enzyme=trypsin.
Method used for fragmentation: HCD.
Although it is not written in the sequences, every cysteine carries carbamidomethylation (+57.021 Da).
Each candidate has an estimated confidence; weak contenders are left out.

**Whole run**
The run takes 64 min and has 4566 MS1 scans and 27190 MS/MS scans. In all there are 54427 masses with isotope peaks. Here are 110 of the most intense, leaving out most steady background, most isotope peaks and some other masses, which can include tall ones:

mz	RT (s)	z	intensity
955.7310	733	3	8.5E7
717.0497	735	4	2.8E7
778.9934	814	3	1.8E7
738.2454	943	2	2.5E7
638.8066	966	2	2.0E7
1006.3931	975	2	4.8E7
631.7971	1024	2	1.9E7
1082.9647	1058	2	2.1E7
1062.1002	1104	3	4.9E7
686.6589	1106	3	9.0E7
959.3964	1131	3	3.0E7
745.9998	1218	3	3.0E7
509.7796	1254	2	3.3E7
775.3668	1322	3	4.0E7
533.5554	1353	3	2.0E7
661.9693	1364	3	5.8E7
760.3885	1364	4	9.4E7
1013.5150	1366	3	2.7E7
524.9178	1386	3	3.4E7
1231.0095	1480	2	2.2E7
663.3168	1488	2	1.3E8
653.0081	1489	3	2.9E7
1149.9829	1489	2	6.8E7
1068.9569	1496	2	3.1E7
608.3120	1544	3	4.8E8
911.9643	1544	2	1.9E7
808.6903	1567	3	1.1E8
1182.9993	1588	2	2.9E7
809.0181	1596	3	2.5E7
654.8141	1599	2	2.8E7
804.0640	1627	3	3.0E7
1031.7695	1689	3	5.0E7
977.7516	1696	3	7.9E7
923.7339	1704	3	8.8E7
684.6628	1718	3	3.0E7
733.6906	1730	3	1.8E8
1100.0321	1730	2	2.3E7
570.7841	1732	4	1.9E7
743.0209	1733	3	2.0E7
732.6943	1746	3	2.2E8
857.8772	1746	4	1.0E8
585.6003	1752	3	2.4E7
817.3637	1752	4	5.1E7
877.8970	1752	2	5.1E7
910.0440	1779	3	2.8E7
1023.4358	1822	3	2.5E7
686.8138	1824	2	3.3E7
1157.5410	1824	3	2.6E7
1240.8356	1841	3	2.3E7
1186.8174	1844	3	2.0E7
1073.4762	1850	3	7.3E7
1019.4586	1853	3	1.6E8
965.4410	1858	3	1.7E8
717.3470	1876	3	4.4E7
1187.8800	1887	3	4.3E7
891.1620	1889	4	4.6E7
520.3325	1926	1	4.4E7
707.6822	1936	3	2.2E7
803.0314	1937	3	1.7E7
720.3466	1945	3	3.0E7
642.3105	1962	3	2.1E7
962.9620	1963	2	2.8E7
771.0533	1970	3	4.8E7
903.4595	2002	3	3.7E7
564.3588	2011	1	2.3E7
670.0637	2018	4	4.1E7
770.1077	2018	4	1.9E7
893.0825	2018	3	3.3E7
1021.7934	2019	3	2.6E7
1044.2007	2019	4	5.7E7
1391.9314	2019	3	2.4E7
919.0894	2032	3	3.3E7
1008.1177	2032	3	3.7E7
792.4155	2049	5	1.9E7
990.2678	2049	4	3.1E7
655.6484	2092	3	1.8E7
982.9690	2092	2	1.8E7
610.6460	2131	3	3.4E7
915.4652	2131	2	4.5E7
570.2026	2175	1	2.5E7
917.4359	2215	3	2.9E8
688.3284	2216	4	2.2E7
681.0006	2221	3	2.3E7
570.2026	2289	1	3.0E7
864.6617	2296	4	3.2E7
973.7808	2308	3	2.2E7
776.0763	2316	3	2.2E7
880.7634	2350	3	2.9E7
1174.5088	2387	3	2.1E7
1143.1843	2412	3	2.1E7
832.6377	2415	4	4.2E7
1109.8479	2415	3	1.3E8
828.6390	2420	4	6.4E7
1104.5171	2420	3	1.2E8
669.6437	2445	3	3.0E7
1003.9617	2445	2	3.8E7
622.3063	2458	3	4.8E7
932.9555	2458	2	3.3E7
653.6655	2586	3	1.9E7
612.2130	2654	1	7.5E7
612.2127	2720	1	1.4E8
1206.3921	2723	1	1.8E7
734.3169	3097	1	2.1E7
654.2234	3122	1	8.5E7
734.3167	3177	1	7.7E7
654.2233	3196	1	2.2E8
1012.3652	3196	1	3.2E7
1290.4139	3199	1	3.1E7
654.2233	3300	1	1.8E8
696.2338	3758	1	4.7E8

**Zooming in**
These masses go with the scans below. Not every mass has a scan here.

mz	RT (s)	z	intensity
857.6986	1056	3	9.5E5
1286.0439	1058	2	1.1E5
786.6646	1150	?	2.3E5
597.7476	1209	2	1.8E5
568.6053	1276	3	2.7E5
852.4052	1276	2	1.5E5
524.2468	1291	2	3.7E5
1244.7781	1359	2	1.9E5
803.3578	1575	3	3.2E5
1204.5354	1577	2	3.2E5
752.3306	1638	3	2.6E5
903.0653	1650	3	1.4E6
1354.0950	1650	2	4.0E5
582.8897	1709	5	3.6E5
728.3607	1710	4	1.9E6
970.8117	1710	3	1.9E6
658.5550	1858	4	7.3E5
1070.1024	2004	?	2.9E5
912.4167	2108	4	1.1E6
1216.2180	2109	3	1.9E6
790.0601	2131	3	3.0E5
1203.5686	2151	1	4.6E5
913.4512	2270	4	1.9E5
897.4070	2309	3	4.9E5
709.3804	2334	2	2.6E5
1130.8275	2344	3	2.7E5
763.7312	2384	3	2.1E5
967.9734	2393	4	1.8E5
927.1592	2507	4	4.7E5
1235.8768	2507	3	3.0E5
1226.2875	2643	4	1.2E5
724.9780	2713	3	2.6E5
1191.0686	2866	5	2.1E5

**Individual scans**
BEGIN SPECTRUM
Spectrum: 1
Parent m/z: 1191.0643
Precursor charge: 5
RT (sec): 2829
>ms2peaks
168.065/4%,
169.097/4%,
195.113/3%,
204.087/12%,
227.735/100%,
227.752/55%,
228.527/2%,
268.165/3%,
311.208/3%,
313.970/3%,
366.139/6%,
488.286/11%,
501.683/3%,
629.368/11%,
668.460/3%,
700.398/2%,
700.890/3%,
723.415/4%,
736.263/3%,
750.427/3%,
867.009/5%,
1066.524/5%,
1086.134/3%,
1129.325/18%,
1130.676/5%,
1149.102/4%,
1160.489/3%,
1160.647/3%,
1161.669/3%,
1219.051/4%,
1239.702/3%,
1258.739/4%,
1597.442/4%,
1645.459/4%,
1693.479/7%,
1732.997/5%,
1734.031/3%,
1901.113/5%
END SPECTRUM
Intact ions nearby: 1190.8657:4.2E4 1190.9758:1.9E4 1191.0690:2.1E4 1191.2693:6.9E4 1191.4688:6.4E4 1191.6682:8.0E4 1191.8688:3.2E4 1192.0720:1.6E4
Peak annotations: none
Possible sequences: unknown

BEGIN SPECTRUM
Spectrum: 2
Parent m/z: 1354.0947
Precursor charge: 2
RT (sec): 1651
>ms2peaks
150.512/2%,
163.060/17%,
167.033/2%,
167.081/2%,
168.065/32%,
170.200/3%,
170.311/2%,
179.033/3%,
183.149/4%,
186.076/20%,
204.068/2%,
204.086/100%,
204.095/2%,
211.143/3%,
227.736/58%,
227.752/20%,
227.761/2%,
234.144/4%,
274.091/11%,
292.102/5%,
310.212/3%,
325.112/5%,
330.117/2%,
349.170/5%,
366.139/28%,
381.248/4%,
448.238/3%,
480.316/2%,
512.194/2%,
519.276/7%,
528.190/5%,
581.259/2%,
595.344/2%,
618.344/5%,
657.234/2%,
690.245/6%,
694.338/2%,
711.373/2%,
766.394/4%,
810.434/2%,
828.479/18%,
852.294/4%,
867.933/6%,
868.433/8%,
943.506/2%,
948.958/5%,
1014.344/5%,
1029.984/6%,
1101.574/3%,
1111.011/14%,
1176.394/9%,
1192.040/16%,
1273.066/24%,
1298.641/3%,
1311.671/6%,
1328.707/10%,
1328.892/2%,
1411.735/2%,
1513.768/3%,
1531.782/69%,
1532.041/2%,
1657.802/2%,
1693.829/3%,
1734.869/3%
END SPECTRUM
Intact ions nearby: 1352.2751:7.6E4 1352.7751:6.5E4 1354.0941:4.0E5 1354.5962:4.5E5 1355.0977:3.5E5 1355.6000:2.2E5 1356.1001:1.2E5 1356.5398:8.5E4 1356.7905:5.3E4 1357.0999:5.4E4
Peak annotations:
- 234.144: y2 +SK
- 349.170: y3 +D
- 448.238: y4 +V
- 519.276: y5 +A
- 618.344: y6 +V
- 828.479: y8 +PI
- 943.506: y9 +D
- 1101.574: y11 +GT
- 810.434: b8
- 581.259: b6-17
- 694.338: b7-17
- 168.065: HexNAc-2H2O
- 186.076: HexNAc-H2O
- 204.086: HexNAc
- 366.139: HexHexNAc
- 528.190: Hex2HexNAc
- 766.394: Y1^2
- 867.933: Y2^2
- 948.958: Y3^2
- 1029.984: Y4^2
- 1111.011: Y5^2
- 1328.707: Y0
- 1531.782: Y1
- 1734.869: Y2
- 183.149: internal PI-28
- 211.143: internal PI
- 310.212: internal PIV
- 381.248: internal PIVA
- 480.316: internal PIVAV
- 595.344: internal PIVAVD
- 868.433: Y2^2 13C
Possible sequences:
1. LNGTDPIVAVDSK with an N-glycan of about 1378 Da, composition not settled - probable, 90%

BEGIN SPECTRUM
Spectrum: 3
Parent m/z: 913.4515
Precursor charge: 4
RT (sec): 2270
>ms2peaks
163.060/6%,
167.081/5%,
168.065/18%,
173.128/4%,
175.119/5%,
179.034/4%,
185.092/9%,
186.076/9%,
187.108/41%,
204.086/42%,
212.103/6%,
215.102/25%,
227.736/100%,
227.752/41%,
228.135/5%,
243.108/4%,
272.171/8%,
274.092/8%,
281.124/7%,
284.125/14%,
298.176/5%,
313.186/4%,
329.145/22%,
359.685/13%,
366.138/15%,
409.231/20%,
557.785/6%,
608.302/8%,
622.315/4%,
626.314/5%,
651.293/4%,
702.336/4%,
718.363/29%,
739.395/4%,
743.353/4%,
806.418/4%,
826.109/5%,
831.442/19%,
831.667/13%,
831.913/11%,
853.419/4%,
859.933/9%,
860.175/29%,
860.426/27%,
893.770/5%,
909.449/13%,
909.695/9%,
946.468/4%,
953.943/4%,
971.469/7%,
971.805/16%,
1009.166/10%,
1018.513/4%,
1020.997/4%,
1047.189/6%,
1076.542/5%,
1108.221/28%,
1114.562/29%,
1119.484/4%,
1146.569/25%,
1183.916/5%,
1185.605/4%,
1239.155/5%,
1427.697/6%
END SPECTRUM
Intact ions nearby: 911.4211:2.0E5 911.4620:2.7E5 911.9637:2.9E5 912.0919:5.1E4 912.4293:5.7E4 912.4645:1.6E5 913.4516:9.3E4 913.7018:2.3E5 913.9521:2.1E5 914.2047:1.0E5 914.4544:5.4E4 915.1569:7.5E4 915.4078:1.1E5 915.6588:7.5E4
Peak annotations:
- 175.119: y1 +R
- 272.171: y2 +P
- 409.231: y3 +H
- 718.363: y6 +PPD
- 359.685: y6^2
- 831.442: y7 +L
- 946.468: y8 +D
- 1114.562: y10 +PA
- 557.785: y10^2
- 1185.605: y11 +A
- 1427.697: y14 +GGQ
- 806.418: y16^2 +AL
- 971.469: y27^3
- 1009.166: y28^3 +L
- 1108.221: y31^3 +PSI
- 215.102: b2 +DV
- 329.145: b3 +N
- 626.314: b6 +PSI
- 739.395: b7 +L
- 608.302: b6-18
- 187.108: a2
- 228.135: internal LGG
- 243.108: internal GGQ
- 284.125: internal PAD
- 298.176: internal PSI
- 971.805: y27^3 13C
Possible sequences:
1. DVNPSILFSSQQEHQDTLALGGQAPADLPPDHPR - probable, 90%

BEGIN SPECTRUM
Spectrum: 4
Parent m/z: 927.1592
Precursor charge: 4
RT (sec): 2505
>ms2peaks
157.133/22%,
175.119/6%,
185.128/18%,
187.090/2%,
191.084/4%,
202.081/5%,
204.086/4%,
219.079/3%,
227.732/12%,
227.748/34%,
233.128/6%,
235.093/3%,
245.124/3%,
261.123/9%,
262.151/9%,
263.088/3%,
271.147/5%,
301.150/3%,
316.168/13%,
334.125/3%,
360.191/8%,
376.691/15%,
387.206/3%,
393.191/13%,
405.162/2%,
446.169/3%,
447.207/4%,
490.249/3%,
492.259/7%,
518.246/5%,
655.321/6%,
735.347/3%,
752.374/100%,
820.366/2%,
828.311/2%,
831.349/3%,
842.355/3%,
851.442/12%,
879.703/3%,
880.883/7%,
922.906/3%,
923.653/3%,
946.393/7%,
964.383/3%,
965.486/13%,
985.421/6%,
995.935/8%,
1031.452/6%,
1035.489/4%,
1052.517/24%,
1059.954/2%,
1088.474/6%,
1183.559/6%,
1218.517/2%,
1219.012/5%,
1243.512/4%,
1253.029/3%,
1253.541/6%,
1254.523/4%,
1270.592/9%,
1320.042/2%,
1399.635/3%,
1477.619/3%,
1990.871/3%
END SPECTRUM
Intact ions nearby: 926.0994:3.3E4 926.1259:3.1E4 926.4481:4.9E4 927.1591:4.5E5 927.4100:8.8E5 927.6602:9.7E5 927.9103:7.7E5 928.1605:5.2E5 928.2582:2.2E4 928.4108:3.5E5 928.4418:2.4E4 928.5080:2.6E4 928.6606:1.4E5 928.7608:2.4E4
Peak annotations:
- 175.119: y1 +R
- 262.151: y2 +S
- 393.191: y3 +M
- 492.259: y4 +V
- 655.321: y5 +Y
- 752.374: y6 +P
- 376.691: y6^2
- 851.442: y7 +V
- 965.486: y8 +N
- 1052.517: y9 +S
- 1183.559: y10 +M
- 1270.592: y11 +S
- 1399.635: y12 +E
- 185.128: b2 +AI
- 316.168: b3 +M
- 447.207: b4 +M
- 518.246: b5 +A
- 820.366: b8 +SQS
- 831.349: b15^2
- 880.883: b16^2 +V
- 946.393: b17^2 +M
- 1990.871: b18 +V
- 995.935: b18^2
- 1031.452: b19^2 +A
- 1088.474: b21^2 +GG
- 1218.517: b23^2 +ME
- 1477.619: b28^2
- 245.124: y2-17
- 735.347: y6-17
- 1035.489: y9-17
- 1253.029: b24-18^2
- 157.133: a2
- 490.249: a5
- 922.906: p-17^4
- 191.084: internal SM-28
- 202.081: internal SN
- 219.079: internal SM
- 233.128: internal PY-28
- 235.093: internal MM-28
- 261.123: internal PY
- 263.088: internal MM
- 301.150: internal SNV
- 334.125: internal MMA
- 360.191: internal VPY
- 405.162: internal LMC
- 1219.012: b23^2 13C
- 1253.541: b24-18^2 13C
Possible sequences:
1. AIMMASQSLMCGHQDVMVAGGMESMSNVPYVMSR - secure, 99%

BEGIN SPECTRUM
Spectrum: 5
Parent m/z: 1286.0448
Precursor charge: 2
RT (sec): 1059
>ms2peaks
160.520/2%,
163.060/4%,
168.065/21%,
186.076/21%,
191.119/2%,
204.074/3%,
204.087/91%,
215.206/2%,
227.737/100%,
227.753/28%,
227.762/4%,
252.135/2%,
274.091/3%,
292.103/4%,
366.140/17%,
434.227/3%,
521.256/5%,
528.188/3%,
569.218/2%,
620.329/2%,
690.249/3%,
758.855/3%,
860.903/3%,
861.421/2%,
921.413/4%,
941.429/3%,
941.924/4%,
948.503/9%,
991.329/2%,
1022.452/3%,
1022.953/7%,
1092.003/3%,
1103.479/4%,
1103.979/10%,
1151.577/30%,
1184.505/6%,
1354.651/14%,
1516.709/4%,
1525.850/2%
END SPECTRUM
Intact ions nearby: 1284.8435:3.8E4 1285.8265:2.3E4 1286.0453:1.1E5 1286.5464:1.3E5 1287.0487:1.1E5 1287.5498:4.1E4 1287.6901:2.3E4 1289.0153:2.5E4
Peak annotations:
- 434.227: y4
- 521.256: y5 +S
- 620.329: y6 +V
- 168.065: HexNAc-2H2O
- 186.076: HexNAc-H2O
- 204.087: HexNAc
- 366.140: HexHexNAc
- 528.188: Hex2HexNAc
- 758.855: Y3^2
- 948.503: Y0
- 1151.577: Y1
- 1354.651: Y2
- 1516.709: Y3
Possible sequences:
1. ITNVSDATK, glycosylated (about 1623 Da of glycan, composition uncertain) - probable, 90%

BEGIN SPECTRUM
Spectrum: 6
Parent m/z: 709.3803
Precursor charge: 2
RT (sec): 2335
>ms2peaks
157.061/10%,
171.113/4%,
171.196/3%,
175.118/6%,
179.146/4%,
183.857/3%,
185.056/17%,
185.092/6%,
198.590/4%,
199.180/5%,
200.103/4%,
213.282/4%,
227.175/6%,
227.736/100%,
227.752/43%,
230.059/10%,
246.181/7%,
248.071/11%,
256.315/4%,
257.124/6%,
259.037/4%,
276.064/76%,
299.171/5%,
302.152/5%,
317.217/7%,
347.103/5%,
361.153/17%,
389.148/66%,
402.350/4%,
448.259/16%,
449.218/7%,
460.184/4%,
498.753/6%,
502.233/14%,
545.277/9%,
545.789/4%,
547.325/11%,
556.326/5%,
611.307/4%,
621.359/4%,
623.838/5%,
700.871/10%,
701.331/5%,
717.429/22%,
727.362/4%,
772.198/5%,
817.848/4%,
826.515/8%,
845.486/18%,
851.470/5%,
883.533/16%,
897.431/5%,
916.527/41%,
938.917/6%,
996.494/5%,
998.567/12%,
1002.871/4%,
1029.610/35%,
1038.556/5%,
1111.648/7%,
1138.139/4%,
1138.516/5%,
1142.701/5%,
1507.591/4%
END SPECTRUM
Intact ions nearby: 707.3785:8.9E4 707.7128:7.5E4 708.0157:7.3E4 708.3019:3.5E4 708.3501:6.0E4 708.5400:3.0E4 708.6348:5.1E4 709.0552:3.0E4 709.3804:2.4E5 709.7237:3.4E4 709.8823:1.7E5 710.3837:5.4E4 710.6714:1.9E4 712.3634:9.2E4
Peak annotations:
- 246.181: y2 +VK
- 317.217: y3 +A
- 448.259: y4 +M
- 547.325: y5 +V
- 717.429: y7 +GI
- 845.486: y8 +Q
- 916.527: y9 +A
- 1029.610: y10 +I
- 1142.701: y11 +I
- 276.064: b2 +CD
- 389.148: b3 +I
- 502.233: b4 +I
- 701.331: b6 +AQ
- 248.071: a2
- 361.153: a3
- 700.871: p-17^2
- 171.113: internal GI
- 199.180: internal II-28
- 200.103: internal AQ
- 227.175: internal II
- 257.124: internal AQG
- 299.171: internal QGI
- 302.152: internal VMA
Possible sequences:
1. CDIIAQGIVMAVK - secure, 99%

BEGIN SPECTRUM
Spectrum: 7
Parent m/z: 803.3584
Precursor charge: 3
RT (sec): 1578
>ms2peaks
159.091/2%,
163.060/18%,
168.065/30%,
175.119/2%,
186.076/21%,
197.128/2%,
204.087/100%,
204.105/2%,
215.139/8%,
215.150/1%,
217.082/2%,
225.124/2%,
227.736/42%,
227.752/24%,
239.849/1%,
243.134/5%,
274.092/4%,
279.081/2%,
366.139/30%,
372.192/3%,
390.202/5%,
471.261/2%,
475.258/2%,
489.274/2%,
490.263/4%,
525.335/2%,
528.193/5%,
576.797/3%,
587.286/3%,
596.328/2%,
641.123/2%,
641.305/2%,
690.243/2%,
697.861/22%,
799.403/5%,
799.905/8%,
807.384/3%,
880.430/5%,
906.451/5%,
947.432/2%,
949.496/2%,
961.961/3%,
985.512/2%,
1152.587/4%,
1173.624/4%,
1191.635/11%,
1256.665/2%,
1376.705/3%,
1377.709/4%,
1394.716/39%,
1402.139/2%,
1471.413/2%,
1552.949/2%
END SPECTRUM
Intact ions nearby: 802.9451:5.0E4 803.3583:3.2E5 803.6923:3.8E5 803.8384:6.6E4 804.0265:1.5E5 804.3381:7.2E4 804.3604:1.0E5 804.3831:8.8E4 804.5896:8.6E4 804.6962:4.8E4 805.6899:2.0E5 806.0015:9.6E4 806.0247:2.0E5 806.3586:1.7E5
Peak annotations:
- 490.263: y5
- 949.496: y9
- 475.258: y9^2
- 243.134: b2 +EI
- 390.202: b3 +F
- 489.274: b4 +V
- 587.286: y6-17
- 225.124: b2-18
- 372.192: b3-18
- 471.261: b4-18
- 215.139: a2
- 168.065: HexNAc-2H2O
- 186.076: HexNAc-H2O
- 204.087: HexNAc
- 366.139: HexHexNAc
- 528.193: Hex2HexNAc
- 596.328: Y0^2
- 641.305: Y4^3
- 697.861: Y1^2
- 799.403: Y2^2
- 880.430: Y3^2
- 1191.635: Y0
- 1394.716: Y1
- 799.905: Y2^2 13C
Possible sequences:
1. EIFVVN(HexNAc2Hex5)GTQGK - probable, 90%

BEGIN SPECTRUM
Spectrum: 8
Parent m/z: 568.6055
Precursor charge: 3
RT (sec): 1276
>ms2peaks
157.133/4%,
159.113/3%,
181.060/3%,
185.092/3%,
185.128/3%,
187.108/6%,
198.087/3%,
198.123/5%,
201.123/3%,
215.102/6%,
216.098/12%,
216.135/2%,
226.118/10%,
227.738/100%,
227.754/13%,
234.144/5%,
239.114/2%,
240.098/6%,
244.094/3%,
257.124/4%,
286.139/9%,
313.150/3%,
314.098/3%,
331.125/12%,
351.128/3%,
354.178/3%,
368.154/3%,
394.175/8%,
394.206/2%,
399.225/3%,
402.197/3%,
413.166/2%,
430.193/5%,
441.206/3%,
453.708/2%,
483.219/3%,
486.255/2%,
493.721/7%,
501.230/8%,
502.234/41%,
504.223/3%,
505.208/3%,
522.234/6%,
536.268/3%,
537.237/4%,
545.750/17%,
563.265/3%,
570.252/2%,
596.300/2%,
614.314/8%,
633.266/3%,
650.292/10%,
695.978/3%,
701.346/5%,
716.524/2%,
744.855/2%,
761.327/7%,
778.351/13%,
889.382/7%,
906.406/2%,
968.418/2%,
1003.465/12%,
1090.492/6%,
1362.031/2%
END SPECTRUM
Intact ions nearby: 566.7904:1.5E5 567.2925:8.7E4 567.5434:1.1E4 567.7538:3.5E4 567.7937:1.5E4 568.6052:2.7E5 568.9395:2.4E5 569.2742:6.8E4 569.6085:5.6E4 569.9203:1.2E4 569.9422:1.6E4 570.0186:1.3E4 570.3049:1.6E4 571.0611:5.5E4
Peak annotations:
- 234.144: y2 +SK
- 394.175: y3 +C
- 522.234: y4 +Q
- 650.292: y5 +Q
- 778.351: y6 +Q
- 906.406: y7 +Q
- 453.708: y7^2
- 1003.465: y8 +P
- 502.234: y8^2
- 1090.492: y9 +S
- 545.750: y9^2
- 744.855: y13^2
- 216.098: b2 +SQ
- 331.125: b3 +D
- 430.193: b4 +V
- 501.230: b5 +A
- 614.314: b6 +I
- 701.346: b7 +S
- 216.135: y2-18
- 504.223: y4-18
- 505.208: y4-17
- 633.266: y5-17
- 761.327: y6-17
- 889.382: y7-17
- 493.721: y8-17^2
- 537.237: y9-17^2
- 198.087: b2-18
- 314.098: b3-17
- 413.166: b4-17
- 483.219: b5-18
- 596.300: b6-18
- 402.197: a4
- 157.133: internal AI-28
- 185.092: internal SP
- 185.128: internal AI
- 187.108: internal DV-28
- 198.123: internal PQ-28
- 201.123: internal IS
- 215.102: internal DV
- 226.118: internal PQ
- 244.094: internal QD
- 257.124: internal QQ
- 286.139: internal DVA
- 313.150: internal SPQ
- 354.178: internal PQQ
- 399.225: internal DVAI
- 441.206: internal SPQQ
Possible sequences:
1. SQDVAISPQQQQCSK - secure, 99%

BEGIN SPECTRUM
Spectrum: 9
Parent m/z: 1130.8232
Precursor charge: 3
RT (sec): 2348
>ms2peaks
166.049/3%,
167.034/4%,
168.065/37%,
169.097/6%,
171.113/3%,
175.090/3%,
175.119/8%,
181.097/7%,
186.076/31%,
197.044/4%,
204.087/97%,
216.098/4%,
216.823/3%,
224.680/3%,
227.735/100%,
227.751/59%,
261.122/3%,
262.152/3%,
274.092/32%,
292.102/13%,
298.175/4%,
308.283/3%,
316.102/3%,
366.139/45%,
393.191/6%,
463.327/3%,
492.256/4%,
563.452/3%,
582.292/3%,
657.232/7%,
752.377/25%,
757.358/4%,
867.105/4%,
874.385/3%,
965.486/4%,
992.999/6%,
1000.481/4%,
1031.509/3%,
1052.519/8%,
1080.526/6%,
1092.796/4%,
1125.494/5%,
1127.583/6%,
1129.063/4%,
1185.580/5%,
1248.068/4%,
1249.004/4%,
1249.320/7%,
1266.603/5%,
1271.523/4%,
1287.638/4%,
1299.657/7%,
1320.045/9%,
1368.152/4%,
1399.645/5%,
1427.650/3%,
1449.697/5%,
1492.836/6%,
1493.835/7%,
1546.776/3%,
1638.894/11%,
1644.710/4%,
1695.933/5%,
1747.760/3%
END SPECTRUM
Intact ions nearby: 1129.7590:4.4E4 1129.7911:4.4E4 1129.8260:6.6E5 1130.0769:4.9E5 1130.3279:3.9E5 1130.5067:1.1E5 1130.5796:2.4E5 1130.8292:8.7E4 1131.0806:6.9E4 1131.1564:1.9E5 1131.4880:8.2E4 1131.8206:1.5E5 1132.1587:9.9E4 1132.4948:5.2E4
Relative to scan 4, the neutral mass is about 315.16 Da lighter. Shared peaks include that scan's y1, y2, y3, y4, y6, y8, y9 and y12. Shifted by that mass, divided by the ion's charge: scan 4's b28^2 to 1320.045 (b25^2 here).
Peak annotations:
- 175.119: y1 +R
- 262.152: y2 +S
- 393.191: y3 +M
- 492.256: y4 +V
- 752.377: y6 +PY
- 965.486: y8 +NV
- 1052.519: y9 +S
- 1399.645: y12 +ESM
- 1644.710: y15 +GGM
- 1320.045: b25^2
- 175.090: a2
Possible sequences:
1. MASQSLMCGHQDVMVAGGMESMSNVPYVMSR - probable, 90%

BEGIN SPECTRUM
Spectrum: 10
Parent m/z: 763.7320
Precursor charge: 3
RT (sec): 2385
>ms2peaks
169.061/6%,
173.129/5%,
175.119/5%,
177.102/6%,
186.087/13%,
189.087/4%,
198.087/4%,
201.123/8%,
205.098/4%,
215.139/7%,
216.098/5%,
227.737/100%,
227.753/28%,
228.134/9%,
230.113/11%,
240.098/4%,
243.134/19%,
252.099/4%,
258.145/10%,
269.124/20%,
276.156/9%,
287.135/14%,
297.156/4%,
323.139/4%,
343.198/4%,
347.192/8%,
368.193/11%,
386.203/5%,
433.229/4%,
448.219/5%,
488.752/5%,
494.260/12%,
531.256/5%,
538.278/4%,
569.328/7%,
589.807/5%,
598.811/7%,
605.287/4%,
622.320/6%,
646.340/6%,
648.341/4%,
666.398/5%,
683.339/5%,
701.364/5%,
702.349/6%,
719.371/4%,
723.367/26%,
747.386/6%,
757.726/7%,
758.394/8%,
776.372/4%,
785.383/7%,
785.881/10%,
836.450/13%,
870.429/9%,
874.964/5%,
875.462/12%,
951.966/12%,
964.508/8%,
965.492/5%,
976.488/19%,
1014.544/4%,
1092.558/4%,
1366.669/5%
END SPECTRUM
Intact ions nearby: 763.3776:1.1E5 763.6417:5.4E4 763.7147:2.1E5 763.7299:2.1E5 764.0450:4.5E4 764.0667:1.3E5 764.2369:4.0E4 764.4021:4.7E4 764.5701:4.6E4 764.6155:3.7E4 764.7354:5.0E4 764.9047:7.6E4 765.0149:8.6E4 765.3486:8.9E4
Peak annotations:
- 276.156: y2 +EK
- 646.340: y6
- 747.386: y7 +T
- 976.488: y9 +TQ
- 488.752: y9^2
- 538.278: y10^2 +V
- 243.134: b2 +IE
- 569.328: b5 +VQV
- 258.145: y2-18
- 965.492: y18-18^2
- 215.139: a2
- 757.726: p-18^3
Possible sequences:
1. IEVQVQSLDTTVTQTAEAVEK - probable, 90%

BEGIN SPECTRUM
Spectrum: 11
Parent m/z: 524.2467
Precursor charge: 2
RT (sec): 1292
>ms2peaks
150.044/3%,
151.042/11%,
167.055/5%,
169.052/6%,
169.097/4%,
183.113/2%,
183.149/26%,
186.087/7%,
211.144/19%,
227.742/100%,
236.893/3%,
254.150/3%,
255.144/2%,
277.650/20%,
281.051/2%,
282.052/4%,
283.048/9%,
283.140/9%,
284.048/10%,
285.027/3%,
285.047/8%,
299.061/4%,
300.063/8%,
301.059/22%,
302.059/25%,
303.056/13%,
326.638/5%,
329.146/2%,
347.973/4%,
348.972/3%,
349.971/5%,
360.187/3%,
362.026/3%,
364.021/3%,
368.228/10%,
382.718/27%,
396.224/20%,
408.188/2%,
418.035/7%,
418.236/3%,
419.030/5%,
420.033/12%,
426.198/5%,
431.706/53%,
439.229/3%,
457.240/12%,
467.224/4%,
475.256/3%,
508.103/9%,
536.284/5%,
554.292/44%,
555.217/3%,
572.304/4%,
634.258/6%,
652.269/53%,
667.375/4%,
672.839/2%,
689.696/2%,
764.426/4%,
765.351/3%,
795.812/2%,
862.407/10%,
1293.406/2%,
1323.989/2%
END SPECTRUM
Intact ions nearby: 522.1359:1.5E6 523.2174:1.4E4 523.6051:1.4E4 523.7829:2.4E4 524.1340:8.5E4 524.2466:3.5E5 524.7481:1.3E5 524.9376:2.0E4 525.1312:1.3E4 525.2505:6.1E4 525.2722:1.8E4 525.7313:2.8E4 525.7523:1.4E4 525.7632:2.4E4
Peak annotations:
- 765.351: y6
- 862.407: y7 +P
- 431.706: y7^2
- 467.224: y8^2 +A
- 186.087: b3 +GGA
- 283.140: b4 +P
- 255.144: a4
Possible sequences:
1. GGAPAQFEDR - probable, 90%

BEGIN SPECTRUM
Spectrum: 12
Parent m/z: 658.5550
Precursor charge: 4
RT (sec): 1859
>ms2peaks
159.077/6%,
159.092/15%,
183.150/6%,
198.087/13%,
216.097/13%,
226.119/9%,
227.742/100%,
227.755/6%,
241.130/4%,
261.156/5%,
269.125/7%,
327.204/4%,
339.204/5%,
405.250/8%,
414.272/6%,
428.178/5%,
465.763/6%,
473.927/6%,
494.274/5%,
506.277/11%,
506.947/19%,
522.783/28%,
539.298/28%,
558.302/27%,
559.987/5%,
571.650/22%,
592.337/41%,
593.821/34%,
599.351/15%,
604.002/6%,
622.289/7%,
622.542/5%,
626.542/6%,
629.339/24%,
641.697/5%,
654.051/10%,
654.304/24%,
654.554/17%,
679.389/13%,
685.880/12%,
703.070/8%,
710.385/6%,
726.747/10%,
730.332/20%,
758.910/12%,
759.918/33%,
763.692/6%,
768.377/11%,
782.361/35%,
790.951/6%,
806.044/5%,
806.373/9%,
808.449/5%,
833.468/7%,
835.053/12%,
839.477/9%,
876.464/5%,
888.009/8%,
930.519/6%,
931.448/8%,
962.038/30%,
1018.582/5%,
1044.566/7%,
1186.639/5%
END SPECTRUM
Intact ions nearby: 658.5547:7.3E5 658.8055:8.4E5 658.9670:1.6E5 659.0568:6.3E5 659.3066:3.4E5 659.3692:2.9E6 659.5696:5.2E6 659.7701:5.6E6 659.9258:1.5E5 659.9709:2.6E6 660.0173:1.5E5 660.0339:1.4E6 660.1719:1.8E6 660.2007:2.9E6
Peak annotations:
- 414.272: y4
- 768.377: y7 +GHC
- 931.448: y8 +Y
- 730.332: y19^3
- 782.361: y21^3 +GV
- 806.044: y22^3 +A
- 835.053: y23^3 +S
- 626.542: y23^4
- 216.097: b3 +GAS
- 198.087: b3-18
- 269.125: b4-18
- 654.051: p-18^4
- 654.304: p-17^4
- 159.092: Imm-W
- 654.554: p-17^4 13C
- 806.373: y22^3 13C
Possible sequences:
1. GASAGVAAQHSQCFAAWYGHCPGLK - favoured, 80%
2. none of these - outside chance, 20%

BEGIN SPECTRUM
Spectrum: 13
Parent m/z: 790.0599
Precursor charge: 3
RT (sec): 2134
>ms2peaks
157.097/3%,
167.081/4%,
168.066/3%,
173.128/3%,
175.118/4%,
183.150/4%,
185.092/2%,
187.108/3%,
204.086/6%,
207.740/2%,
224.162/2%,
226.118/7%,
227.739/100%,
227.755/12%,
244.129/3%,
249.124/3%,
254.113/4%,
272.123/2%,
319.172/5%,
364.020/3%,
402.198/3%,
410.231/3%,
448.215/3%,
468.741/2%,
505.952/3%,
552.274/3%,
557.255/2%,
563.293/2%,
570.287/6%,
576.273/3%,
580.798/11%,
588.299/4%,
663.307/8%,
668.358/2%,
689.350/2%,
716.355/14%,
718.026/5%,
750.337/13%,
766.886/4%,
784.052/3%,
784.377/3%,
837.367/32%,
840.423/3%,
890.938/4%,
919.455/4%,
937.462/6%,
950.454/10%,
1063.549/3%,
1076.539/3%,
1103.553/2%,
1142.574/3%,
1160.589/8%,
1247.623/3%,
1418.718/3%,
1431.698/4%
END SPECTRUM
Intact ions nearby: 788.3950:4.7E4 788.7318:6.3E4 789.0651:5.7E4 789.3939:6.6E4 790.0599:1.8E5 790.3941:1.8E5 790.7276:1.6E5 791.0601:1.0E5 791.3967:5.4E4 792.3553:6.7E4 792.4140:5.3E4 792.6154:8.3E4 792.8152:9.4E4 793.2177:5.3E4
Peak annotations:
- 175.118: y1 +R
- 319.172: y3 +GS
- 448.215: y4 +E
- 576.273: y5 +Q
- 663.307: y6 +S
- 750.337: y7 +S
- 837.367: y8 +S
- 950.454: y9 +L
- 1160.589: y11 +PL
- 580.798: y11^2
- 1247.623: y12 +S
- 1431.698: y14 +PS
- 716.355: y14^2
- 766.886: y15^2 +T
- 840.423: y16^2 +F
- 890.938: y17^2 +T
- 157.097: b2 +GV
- 244.129: b3 +S
- 402.198: b5 +AS
- 588.299: b7 +SV
- 689.350: b8 +T
- 937.462: b10 +FT
- 1418.718: b15
- 1142.574: y11-18
- 226.118: b3-18
- 570.287: b7-18
- 919.455: b10-18
- 784.052: p-18^3
- 784.377: p-17^3
- 167.081: internal PS-18
- 185.092: internal PS
- 187.108: internal VS
- 249.124: internal TF
- 254.113: internal PSS-18
- 272.123: internal PSS
Possible sequences:
1. GVSASSVTFTPSSPLLSSSQEGSR - secure, 99%

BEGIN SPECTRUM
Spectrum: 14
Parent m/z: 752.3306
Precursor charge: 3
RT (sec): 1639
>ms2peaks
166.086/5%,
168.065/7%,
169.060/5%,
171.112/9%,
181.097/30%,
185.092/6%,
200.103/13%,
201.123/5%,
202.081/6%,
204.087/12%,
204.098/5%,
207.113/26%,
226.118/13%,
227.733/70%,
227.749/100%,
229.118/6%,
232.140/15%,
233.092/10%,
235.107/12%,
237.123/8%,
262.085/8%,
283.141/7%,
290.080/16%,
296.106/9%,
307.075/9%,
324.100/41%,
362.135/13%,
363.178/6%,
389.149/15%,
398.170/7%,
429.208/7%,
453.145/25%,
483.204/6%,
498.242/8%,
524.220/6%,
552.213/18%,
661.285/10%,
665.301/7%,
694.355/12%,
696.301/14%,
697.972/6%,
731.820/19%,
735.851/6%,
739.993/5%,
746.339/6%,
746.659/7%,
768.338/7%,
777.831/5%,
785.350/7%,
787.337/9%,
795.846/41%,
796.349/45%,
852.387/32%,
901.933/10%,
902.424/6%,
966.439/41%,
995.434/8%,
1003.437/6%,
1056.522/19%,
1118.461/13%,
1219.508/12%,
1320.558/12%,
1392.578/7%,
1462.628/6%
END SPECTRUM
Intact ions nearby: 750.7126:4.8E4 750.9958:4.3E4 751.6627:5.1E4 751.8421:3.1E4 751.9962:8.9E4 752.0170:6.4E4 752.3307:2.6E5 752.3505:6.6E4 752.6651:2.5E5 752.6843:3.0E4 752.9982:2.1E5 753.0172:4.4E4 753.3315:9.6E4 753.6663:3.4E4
Peak annotations:
- 232.140: y2 +GR
- 181.097: y3^2 +E
- 498.242: y4 +H
- 1003.437: y8
- 1118.461: y9 +D
- 1219.508: y10 +T
- 1320.558: y11 +T
- 696.301: y12^2 +A
- 1462.628: y13 +A
- 731.820: y13^2
- 795.846: y15^2 +GA
- 852.387: y16^2 +L
- 901.933: y17^2 +V
- 966.439: y18^2 +E
- 697.972: y19^3 +C
- 324.100: b2 +YC
- 453.145: b3 +E
- 552.213: b4 +V
- 665.301: b5 +L
- 787.337: y15-17^2
- 296.106: a2
- 524.220: a4
- 746.339: p-18^3
- 746.659: p-17^3
- 171.112: internal LG
- 200.103: internal GAA
- 201.123: internal EV-28
- 229.118: internal EV
- 262.085: internal CE-28
- 290.080: internal CE
- 389.149: internal CEV
- 796.349: y15^2 13C
Possible sequences:
1. YCEVLGAAATTDYNNNHEGR - secure, 99%

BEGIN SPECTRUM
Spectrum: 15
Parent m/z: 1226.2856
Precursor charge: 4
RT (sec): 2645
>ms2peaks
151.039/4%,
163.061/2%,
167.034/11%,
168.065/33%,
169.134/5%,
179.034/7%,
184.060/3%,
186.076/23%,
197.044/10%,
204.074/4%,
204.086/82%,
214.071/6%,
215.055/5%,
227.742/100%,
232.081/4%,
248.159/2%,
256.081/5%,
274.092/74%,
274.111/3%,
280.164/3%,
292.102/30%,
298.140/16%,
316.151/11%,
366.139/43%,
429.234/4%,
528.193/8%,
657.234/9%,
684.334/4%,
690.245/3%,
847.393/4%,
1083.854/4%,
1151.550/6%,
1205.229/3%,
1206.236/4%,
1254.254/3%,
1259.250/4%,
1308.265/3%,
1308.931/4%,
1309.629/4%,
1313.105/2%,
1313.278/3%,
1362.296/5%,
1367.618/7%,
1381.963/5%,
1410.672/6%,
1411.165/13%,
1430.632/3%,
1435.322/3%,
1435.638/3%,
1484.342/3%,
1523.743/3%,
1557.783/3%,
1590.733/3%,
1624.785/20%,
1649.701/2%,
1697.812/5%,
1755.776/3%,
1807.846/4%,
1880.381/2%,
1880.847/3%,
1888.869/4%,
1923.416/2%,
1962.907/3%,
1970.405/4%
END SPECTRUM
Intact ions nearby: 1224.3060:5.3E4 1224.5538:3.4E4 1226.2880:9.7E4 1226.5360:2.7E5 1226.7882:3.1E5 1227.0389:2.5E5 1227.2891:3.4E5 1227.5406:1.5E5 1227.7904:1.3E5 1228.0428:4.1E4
Peak annotations:
- 248.159: y2 +TK
- 684.334: y5 +SYW
- 847.393: y6 +Y
- 1590.733: y13
- 316.151: b3 +DSL
- 429.234: b4 +L
- 1151.550: y19-18^2
- 298.140: b3-18
- 168.065: HexNAc-2H2O
- 186.076: HexNAc-H2O
- 204.086: HexNAc
- 274.092: NeuAc-H2O
- 292.102: NeuAc
- 366.139: HexHexNAc
- 528.193: Hex2HexNAc
- 657.234: HexHexNAcNeuAc
- 1205.229: Y3^3
- 1259.250: Y4^3
- 1313.278: Y5^3
- 1624.785: Y1^2
- 1697.812: Y1+Fuc^2
Possible sequences:
1. DSLLPVTLQCN(HexNAc3Hex5Fuc1NeuAc1)LTSSSHTLMYSYWTK - probable, 90%

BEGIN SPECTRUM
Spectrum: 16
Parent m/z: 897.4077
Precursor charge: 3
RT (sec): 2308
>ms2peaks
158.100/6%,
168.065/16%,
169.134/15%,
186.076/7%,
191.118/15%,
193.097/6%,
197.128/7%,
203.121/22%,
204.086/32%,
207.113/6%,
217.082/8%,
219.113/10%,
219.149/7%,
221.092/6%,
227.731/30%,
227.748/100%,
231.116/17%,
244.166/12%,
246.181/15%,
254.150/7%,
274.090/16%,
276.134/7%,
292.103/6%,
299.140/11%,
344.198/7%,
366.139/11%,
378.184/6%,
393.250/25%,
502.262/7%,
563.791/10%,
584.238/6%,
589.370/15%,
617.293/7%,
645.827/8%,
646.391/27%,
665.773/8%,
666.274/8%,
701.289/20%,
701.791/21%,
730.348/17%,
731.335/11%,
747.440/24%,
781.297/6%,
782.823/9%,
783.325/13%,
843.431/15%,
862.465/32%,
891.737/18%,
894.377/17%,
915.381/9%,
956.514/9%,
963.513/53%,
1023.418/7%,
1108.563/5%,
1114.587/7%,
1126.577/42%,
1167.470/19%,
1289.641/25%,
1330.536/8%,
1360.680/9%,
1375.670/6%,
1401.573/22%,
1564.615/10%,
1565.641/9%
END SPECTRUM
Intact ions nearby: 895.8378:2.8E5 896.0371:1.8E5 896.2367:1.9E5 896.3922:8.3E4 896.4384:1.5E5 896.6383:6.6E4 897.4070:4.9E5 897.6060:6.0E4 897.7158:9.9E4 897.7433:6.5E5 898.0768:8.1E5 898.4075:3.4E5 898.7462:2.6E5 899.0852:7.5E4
Peak annotations:
- 246.181: y2 +VK
- 393.250: y3 +F
- 197.128: y3^2
- 589.370: y5 +PV
- 646.391: y6 +G
- 747.440: y7 +T
- 862.465: y8 +D
- 963.513: y9 +T
- 1126.577: y10 +Y
- 563.791: y10^2
- 1289.641: y11 +Y
- 1360.680: y12 +A
- 219.113: b2 +AF
- 276.134: b3 +G
- 781.297: b9
- 894.377: b10 +I
- 1167.470: b13 +SEG
- 1330.536: b14 +Y
- 1401.573: b15 +A
- 1108.563: y10-18
- 191.118: a2
- 891.737: p-17^3
- 193.097: internal GY-28
- 217.082: internal SE
- 221.092: internal GY
- 254.150: internal GPV
- 344.198: internal PVF
Possible sequences:
1. AFGSSGGGCISEGYAYYTDTGPVFVK - secure, 99%

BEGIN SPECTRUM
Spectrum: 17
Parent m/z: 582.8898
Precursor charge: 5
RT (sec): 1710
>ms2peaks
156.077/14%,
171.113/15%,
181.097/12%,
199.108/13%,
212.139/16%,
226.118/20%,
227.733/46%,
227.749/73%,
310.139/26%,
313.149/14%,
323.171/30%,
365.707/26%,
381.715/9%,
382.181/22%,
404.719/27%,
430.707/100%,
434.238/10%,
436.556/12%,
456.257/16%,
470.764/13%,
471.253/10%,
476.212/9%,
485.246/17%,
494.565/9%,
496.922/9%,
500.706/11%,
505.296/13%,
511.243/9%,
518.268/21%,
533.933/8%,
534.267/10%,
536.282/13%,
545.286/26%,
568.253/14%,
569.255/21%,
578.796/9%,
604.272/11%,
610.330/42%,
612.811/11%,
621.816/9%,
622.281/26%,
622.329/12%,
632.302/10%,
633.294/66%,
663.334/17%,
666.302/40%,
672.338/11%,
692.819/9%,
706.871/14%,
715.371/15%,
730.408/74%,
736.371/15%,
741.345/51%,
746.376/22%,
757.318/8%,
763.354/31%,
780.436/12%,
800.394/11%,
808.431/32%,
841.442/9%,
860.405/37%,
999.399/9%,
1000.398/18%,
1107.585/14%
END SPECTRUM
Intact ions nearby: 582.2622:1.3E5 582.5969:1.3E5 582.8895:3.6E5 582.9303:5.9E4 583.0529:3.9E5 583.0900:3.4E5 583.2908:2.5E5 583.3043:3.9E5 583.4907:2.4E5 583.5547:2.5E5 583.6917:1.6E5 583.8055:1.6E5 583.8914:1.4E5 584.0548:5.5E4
Peak annotations:
- 156.077: y1 +H
- 569.255: y5
- 666.302: y6 +P
- 763.354: y7 +P
- 382.181: y7^2
- 860.405: y8 +P
- 430.707: y8^2
- 692.819: y13^2
- 741.345: y14^2 +P
- 456.257: b4
- 610.330: b6 +PG
- 808.431: b8 +PT
- 404.719: b8^2
- 1107.585: b11 +PTT
- 715.371: b14^2 +PPQ
- 536.282: b5-17
- 545.286: b11-18^2
- 780.436: a8
- 310.139: internal PPD
- 313.149: internal PSQ
- 323.171: internal PPQ
- 622.281: internal PPDPSQ
- 632.302: internal PPQPPD
Possible sequences:
1. RPTTPGPTPTTPPQPPDPSQPPPGPMQH - probable, 90%
Another precursor seems to contribute: HMALDMGNEIDTQNR (3+), giving y4 518.268, b5 568.253, y5 633.294, y6 746.376, b9 999.399

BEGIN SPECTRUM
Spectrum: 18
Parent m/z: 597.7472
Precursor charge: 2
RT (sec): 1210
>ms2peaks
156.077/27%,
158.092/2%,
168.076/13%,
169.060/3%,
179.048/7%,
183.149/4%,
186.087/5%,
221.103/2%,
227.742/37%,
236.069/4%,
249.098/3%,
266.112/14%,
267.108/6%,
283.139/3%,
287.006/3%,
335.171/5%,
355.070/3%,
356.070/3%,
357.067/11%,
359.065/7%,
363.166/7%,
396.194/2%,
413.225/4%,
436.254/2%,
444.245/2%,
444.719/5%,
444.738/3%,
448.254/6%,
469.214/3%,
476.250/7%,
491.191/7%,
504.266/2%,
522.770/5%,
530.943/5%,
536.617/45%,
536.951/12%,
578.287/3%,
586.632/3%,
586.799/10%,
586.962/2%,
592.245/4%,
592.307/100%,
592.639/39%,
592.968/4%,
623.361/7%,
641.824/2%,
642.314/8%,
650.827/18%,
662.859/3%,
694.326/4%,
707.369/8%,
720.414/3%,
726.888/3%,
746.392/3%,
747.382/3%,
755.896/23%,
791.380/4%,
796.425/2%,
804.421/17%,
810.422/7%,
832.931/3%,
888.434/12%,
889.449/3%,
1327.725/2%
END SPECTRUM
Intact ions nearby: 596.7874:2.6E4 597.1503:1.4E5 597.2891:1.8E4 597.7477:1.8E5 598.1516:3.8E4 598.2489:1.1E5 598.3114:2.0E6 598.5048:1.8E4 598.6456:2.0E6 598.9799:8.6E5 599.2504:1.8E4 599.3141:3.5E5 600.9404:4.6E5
Peak annotations:
- 179.048: y1 +C
- 236.069: y2 +G
- 491.191: y5 +PAS
- 592.245: y6 +T
Possible sequences:
1. SQGACVTPASGC - probable, 90%

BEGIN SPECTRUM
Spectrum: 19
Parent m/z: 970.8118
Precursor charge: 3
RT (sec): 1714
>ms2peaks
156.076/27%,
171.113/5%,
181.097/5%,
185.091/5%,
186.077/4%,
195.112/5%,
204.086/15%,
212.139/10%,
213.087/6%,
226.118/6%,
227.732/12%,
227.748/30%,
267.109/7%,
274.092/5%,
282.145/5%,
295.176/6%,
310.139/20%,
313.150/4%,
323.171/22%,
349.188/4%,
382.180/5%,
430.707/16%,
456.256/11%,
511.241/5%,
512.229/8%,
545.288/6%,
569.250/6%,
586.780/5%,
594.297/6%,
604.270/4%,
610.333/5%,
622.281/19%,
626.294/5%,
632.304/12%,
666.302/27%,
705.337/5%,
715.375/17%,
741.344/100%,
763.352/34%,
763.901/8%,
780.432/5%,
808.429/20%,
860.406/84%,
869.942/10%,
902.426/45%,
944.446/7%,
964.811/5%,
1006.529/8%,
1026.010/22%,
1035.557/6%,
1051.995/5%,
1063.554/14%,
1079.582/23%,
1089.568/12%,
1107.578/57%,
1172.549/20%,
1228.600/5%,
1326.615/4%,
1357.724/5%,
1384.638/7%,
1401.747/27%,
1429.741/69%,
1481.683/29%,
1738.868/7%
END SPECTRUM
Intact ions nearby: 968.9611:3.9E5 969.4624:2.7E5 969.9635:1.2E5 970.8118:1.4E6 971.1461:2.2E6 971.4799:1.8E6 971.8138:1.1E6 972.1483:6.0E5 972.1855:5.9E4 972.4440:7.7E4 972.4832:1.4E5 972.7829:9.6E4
The same neutral mass as scan 17, at another charge and at about the same time. The peaks in common include scan 17's y1, y5, y6, y7, y7^2, y8, y8^2 and y14^2.
Peak annotations:
- 156.076: y1 +H
- 512.229: y4 +PMQ
- 569.250: y5 +G
- 666.302: y6 +P
- 763.352: y7 +P
- 382.180: y7^2
- 860.406: y8 +P
- 430.707: y8^2
- 1172.549: y11 +PSQ
- 586.780: y11^2
- 1384.638: y13 +PD
- 1481.683: y14 +P
- 741.344: y14^2
- 902.426: y17^2 +PPQ
- 1051.995: y20^2 +PTT
- 456.256: b4
- 610.333: b6 +PG
- 808.429: b8 +PT
- 1006.529: b10 +PT
- 1107.578: b11 +T
- 1429.741: b14 +PPQ
- 715.375: b14^2
- 763.901: b15^2 +P
- 1738.868: b17 +PD
- 869.942: b17^2
- 1026.010: b20^2 +PSQ
- 267.109: y2-17
- 944.446: y18-17^2
- 1089.568: b11-18
- 545.288: b11-18^2
- 780.432: a8
- 1079.582: a11
- 1401.747: a14
- 964.811: p-18^3
- 185.091: internal PS
- 195.112: internal PP
- 213.087: internal PD
- 226.118: internal PQ
- 310.139: internal PPD
- 313.150: internal PSQ
- 323.171: internal PPQ
- 349.188: internal PPPG
- 622.281: internal PPDPSQ
- 632.304: internal PPQPPD
Possible sequences:
1. RPTTPGPTPTTPPQPPDPSQPPPGPMQH - secure, 99%

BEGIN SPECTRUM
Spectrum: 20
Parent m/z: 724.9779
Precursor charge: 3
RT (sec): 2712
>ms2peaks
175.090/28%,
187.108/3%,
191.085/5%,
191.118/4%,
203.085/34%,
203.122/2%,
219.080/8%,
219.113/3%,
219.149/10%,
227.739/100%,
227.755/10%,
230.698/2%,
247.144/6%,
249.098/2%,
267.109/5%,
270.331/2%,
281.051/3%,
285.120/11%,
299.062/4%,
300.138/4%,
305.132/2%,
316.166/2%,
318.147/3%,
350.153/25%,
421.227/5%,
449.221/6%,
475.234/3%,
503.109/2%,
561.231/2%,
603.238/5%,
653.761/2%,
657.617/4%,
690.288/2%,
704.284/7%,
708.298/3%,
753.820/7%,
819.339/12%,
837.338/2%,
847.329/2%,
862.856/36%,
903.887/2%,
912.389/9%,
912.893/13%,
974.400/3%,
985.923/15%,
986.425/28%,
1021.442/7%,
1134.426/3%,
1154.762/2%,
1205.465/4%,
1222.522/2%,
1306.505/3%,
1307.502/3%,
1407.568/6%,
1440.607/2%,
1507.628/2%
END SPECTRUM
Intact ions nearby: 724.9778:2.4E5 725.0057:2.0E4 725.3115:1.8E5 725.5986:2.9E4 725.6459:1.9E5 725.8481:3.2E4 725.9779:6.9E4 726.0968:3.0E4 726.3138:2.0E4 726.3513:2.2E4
Peak annotations:
- 285.120: y2 +HE
- 561.231: y4 +FE
- 708.298: y5 +F
- 837.338: y6 +E
- 974.400: y7 +H
- 1134.426: y8 +C
- 1205.465: y9 +A
- 603.238: y9^2
- 1306.505: y10 +T
- 653.761: y10^2
- 1407.568: y11 +T
- 704.284: y11^2
- 753.820: y12^2 +V
- 862.856: y14^2 +AM(ox)
- 912.389: y15^2 +V
- 985.923: y16^2 +F
- 657.617: y16^3
- 1021.442: y17^2 +A
- 203.085: b2 +MA
- 350.153: b3 +F
- 449.221: b4 +V
- 267.109: y2-18
- 690.288: y5-18
- 175.090: a2
- 421.227: a4
- 191.085: internal AM(ox)-28
- 191.118: internal AF-28
- 219.080: internal AM(ox)
- 219.113: internal AF
- 219.149: internal FV-28
- 247.144: internal FV
- 318.147: internal VAM(ox)
- 912.893: y15^2 13C
- 986.425: y16^2 13C
- 1307.502: y10 13C
Possible sequences:
1. MAFVAM(ox)VTTACHEFFEHE - secure, 99%

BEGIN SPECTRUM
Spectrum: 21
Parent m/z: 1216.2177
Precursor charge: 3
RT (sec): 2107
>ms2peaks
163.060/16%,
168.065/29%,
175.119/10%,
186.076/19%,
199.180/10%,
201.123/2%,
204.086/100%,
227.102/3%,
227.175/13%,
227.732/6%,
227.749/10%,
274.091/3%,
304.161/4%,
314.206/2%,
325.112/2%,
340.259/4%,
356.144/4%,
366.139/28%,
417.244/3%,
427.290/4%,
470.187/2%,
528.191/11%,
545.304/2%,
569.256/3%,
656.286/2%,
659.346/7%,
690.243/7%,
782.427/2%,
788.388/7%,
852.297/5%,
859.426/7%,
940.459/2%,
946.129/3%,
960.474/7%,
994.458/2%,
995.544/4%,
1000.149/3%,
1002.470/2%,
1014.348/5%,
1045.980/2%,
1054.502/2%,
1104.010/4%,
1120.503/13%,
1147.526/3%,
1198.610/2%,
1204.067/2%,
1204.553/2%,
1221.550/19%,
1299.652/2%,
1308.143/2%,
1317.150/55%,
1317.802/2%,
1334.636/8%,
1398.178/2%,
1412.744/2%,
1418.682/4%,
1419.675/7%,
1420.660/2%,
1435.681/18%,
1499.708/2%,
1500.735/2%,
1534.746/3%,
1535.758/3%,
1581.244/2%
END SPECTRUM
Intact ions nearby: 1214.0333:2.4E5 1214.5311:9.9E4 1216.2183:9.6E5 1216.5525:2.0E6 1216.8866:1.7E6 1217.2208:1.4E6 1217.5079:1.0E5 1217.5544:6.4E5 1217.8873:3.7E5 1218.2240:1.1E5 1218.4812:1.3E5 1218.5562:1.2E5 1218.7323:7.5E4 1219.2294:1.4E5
Peak annotations:
- 175.119: y1 +R
- 304.161: y2 +E
- 417.244: y3 +L
- 545.304: y4 +Q
- 659.346: y5 +N
- 788.388: y6 +E
- 859.426: y7 +A
- 960.474: y8 +T
- 1120.503: y9 +C
- 1221.550: y10 +T
- 1334.636: y11 +L
- 1435.681: y12 +T
- 1534.746: y13 +V
- 1002.470: y17^2
- 1045.980: y18^2 +S
- 227.175: b2 +II
- 340.259: b3 +I
- 427.290: b4 +S
- 782.427: b7 +PEE
- 995.544: b9 +NV
- 199.180: a2
- 168.065: HexNAc-2H2O
- 186.076: HexNAc-H2O
- 204.086: HexNAc
- 366.139: HexHexNAc
- 528.191: Hex2HexNAc
- 946.129: Y2^3
- 1000.149: Y3^3
- 1317.150: Y1^2
- 1499.708: Y3^2
- 201.123: internal IS
- 227.102: internal PE
- 314.206: internal IIS
- 356.144: internal PEE
- 470.187: internal PEEN
- 569.256: internal PEENV
- 1535.758: y13 13C
Possible sequences:
1. IIISPEENVTLTCTAENQLER carrying about 1216 Da of N-glycan of unsettled composition - probable, 90%

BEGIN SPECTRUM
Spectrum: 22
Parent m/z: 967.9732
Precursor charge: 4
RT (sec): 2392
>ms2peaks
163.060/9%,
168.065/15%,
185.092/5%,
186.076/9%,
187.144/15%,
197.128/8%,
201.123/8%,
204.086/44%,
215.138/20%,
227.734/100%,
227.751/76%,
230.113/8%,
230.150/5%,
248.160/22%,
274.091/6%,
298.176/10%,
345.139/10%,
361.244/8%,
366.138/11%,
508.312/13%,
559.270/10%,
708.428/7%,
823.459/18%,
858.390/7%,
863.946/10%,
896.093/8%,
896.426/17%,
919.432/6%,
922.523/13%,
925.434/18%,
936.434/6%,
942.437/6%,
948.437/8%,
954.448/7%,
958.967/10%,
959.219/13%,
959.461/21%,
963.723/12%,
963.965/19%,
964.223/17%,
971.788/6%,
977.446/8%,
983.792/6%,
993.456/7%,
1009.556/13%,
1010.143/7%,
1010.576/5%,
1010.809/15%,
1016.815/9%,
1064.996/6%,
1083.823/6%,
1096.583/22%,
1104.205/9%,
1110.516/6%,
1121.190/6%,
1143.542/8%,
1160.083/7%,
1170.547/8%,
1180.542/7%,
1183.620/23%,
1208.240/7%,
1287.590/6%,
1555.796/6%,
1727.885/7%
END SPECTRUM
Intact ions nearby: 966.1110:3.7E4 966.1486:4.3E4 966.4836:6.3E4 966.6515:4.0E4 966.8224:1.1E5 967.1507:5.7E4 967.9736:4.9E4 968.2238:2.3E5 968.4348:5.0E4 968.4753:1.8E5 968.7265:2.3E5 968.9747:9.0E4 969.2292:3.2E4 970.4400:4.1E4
Peak annotations:
- 248.160: y2 +TK
- 361.244: y3 +I
- 508.312: y4 +F
- 708.428: y6 +SL
- 823.459: y7 +D
- 922.523: y8 +V
- 1009.556: y9 +S
- 1096.583: y10 +S
- 1183.620: y11 +S
- 1104.205: y30^3
- 215.138: b2 +IT
- 559.270: b5 +TQD
- 858.390: b23^3
- 896.093: b24^3 +I
- 1121.190: b31^3
- 230.150: y2-18
- 197.128: b2-18
- 298.176: b3-18
- 948.437: b17-18^2
- 187.144: a2
- 963.723: p-17^4
- 345.139: internal TQD
- 896.426: b24^3 13C
Possible sequences:
1. ITTQDPSSEVNEHLPQHSSQVEEISSSVDSLFITK - probable, 90%

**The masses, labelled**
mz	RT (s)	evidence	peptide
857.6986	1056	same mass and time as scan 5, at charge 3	ITNVSDATK with an N-glycan of about 1623 Da, composition not settled
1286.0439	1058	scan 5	ITNVSDATK, glycosylated (about 1623 Da of glycan, composition uncertain)
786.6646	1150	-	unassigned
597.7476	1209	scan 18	SQGACVTPASGC
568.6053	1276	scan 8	SQDVAISPQQQQCSK
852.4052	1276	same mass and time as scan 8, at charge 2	SQDVAISPQQQQCSK
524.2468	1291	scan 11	GGAPAQFEDR
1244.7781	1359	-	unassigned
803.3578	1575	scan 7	EIFVVN(HexNAc2Hex5)GTQGK
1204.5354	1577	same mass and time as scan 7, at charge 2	EIFVVN(HexNAc2Hex5)GTQGK
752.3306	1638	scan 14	YCEVLGAAATTDYNNNHEGR
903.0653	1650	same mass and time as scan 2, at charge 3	LNGTDPIVAVDSK plus an N-glycan near 1378 Da; its composition is open
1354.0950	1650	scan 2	LNGTDPIVAVDSK plus an N-glycan near 1378 Da; its composition is open
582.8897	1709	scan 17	RPTTPGPTPTTPPQPPDPSQPPPGPMQH
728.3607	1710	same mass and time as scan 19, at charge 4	RPTTPGPTPTTPPQPPDPSQPPPGPMQH
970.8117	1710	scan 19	RPTTPGPTPTTPPQPPDPSQPPPGPMQH
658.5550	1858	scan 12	GASAGVAAQHSQCFAAWYGHCPGLK (uncertain)
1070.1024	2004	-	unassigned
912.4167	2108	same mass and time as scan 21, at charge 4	IIISPEENVTLTCTAENQLER plus an N-glycan near 1216 Da; its composition is open
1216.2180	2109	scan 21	IIISPEENVTLTCTAENQLER, glycosylated (about 1216 Da of glycan, composition uncertain)
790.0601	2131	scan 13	GVSASSVTFTPSSPLLSSSQEGSR
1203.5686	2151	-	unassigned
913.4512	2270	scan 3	DVNPSILFSSQQEHQDTLALGGQAPADLPPDHPR
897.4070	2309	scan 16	AFGSSGGGCISEGYAYYTDTGPVFVK
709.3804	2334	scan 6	CDIIAQGIVMAVK
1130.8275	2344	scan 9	MASQSLMCGHQDVMVAGGMESMSNVPYVMSR
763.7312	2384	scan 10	IEVQVQSLDTTVTQTAEAVEK
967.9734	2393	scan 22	ITTQDPSSEVNEHLPQHSSQVEEISSSVDSLFITK
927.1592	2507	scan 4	AIMMASQSLMCGHQDVMVAGGMESMSNVPYVMSR
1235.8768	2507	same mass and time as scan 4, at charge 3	AIMMASQSLMCGHQDVMVAGGMESMSNVPYVMSR
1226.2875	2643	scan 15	DSLLPVTLQCN(HexNAc3Hex5Fuc1NeuAc1)LTSSSHTLMYSYWTK
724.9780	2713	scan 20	MAFVAM(ox)VTTACHEFFEHE
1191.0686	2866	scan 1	unassigned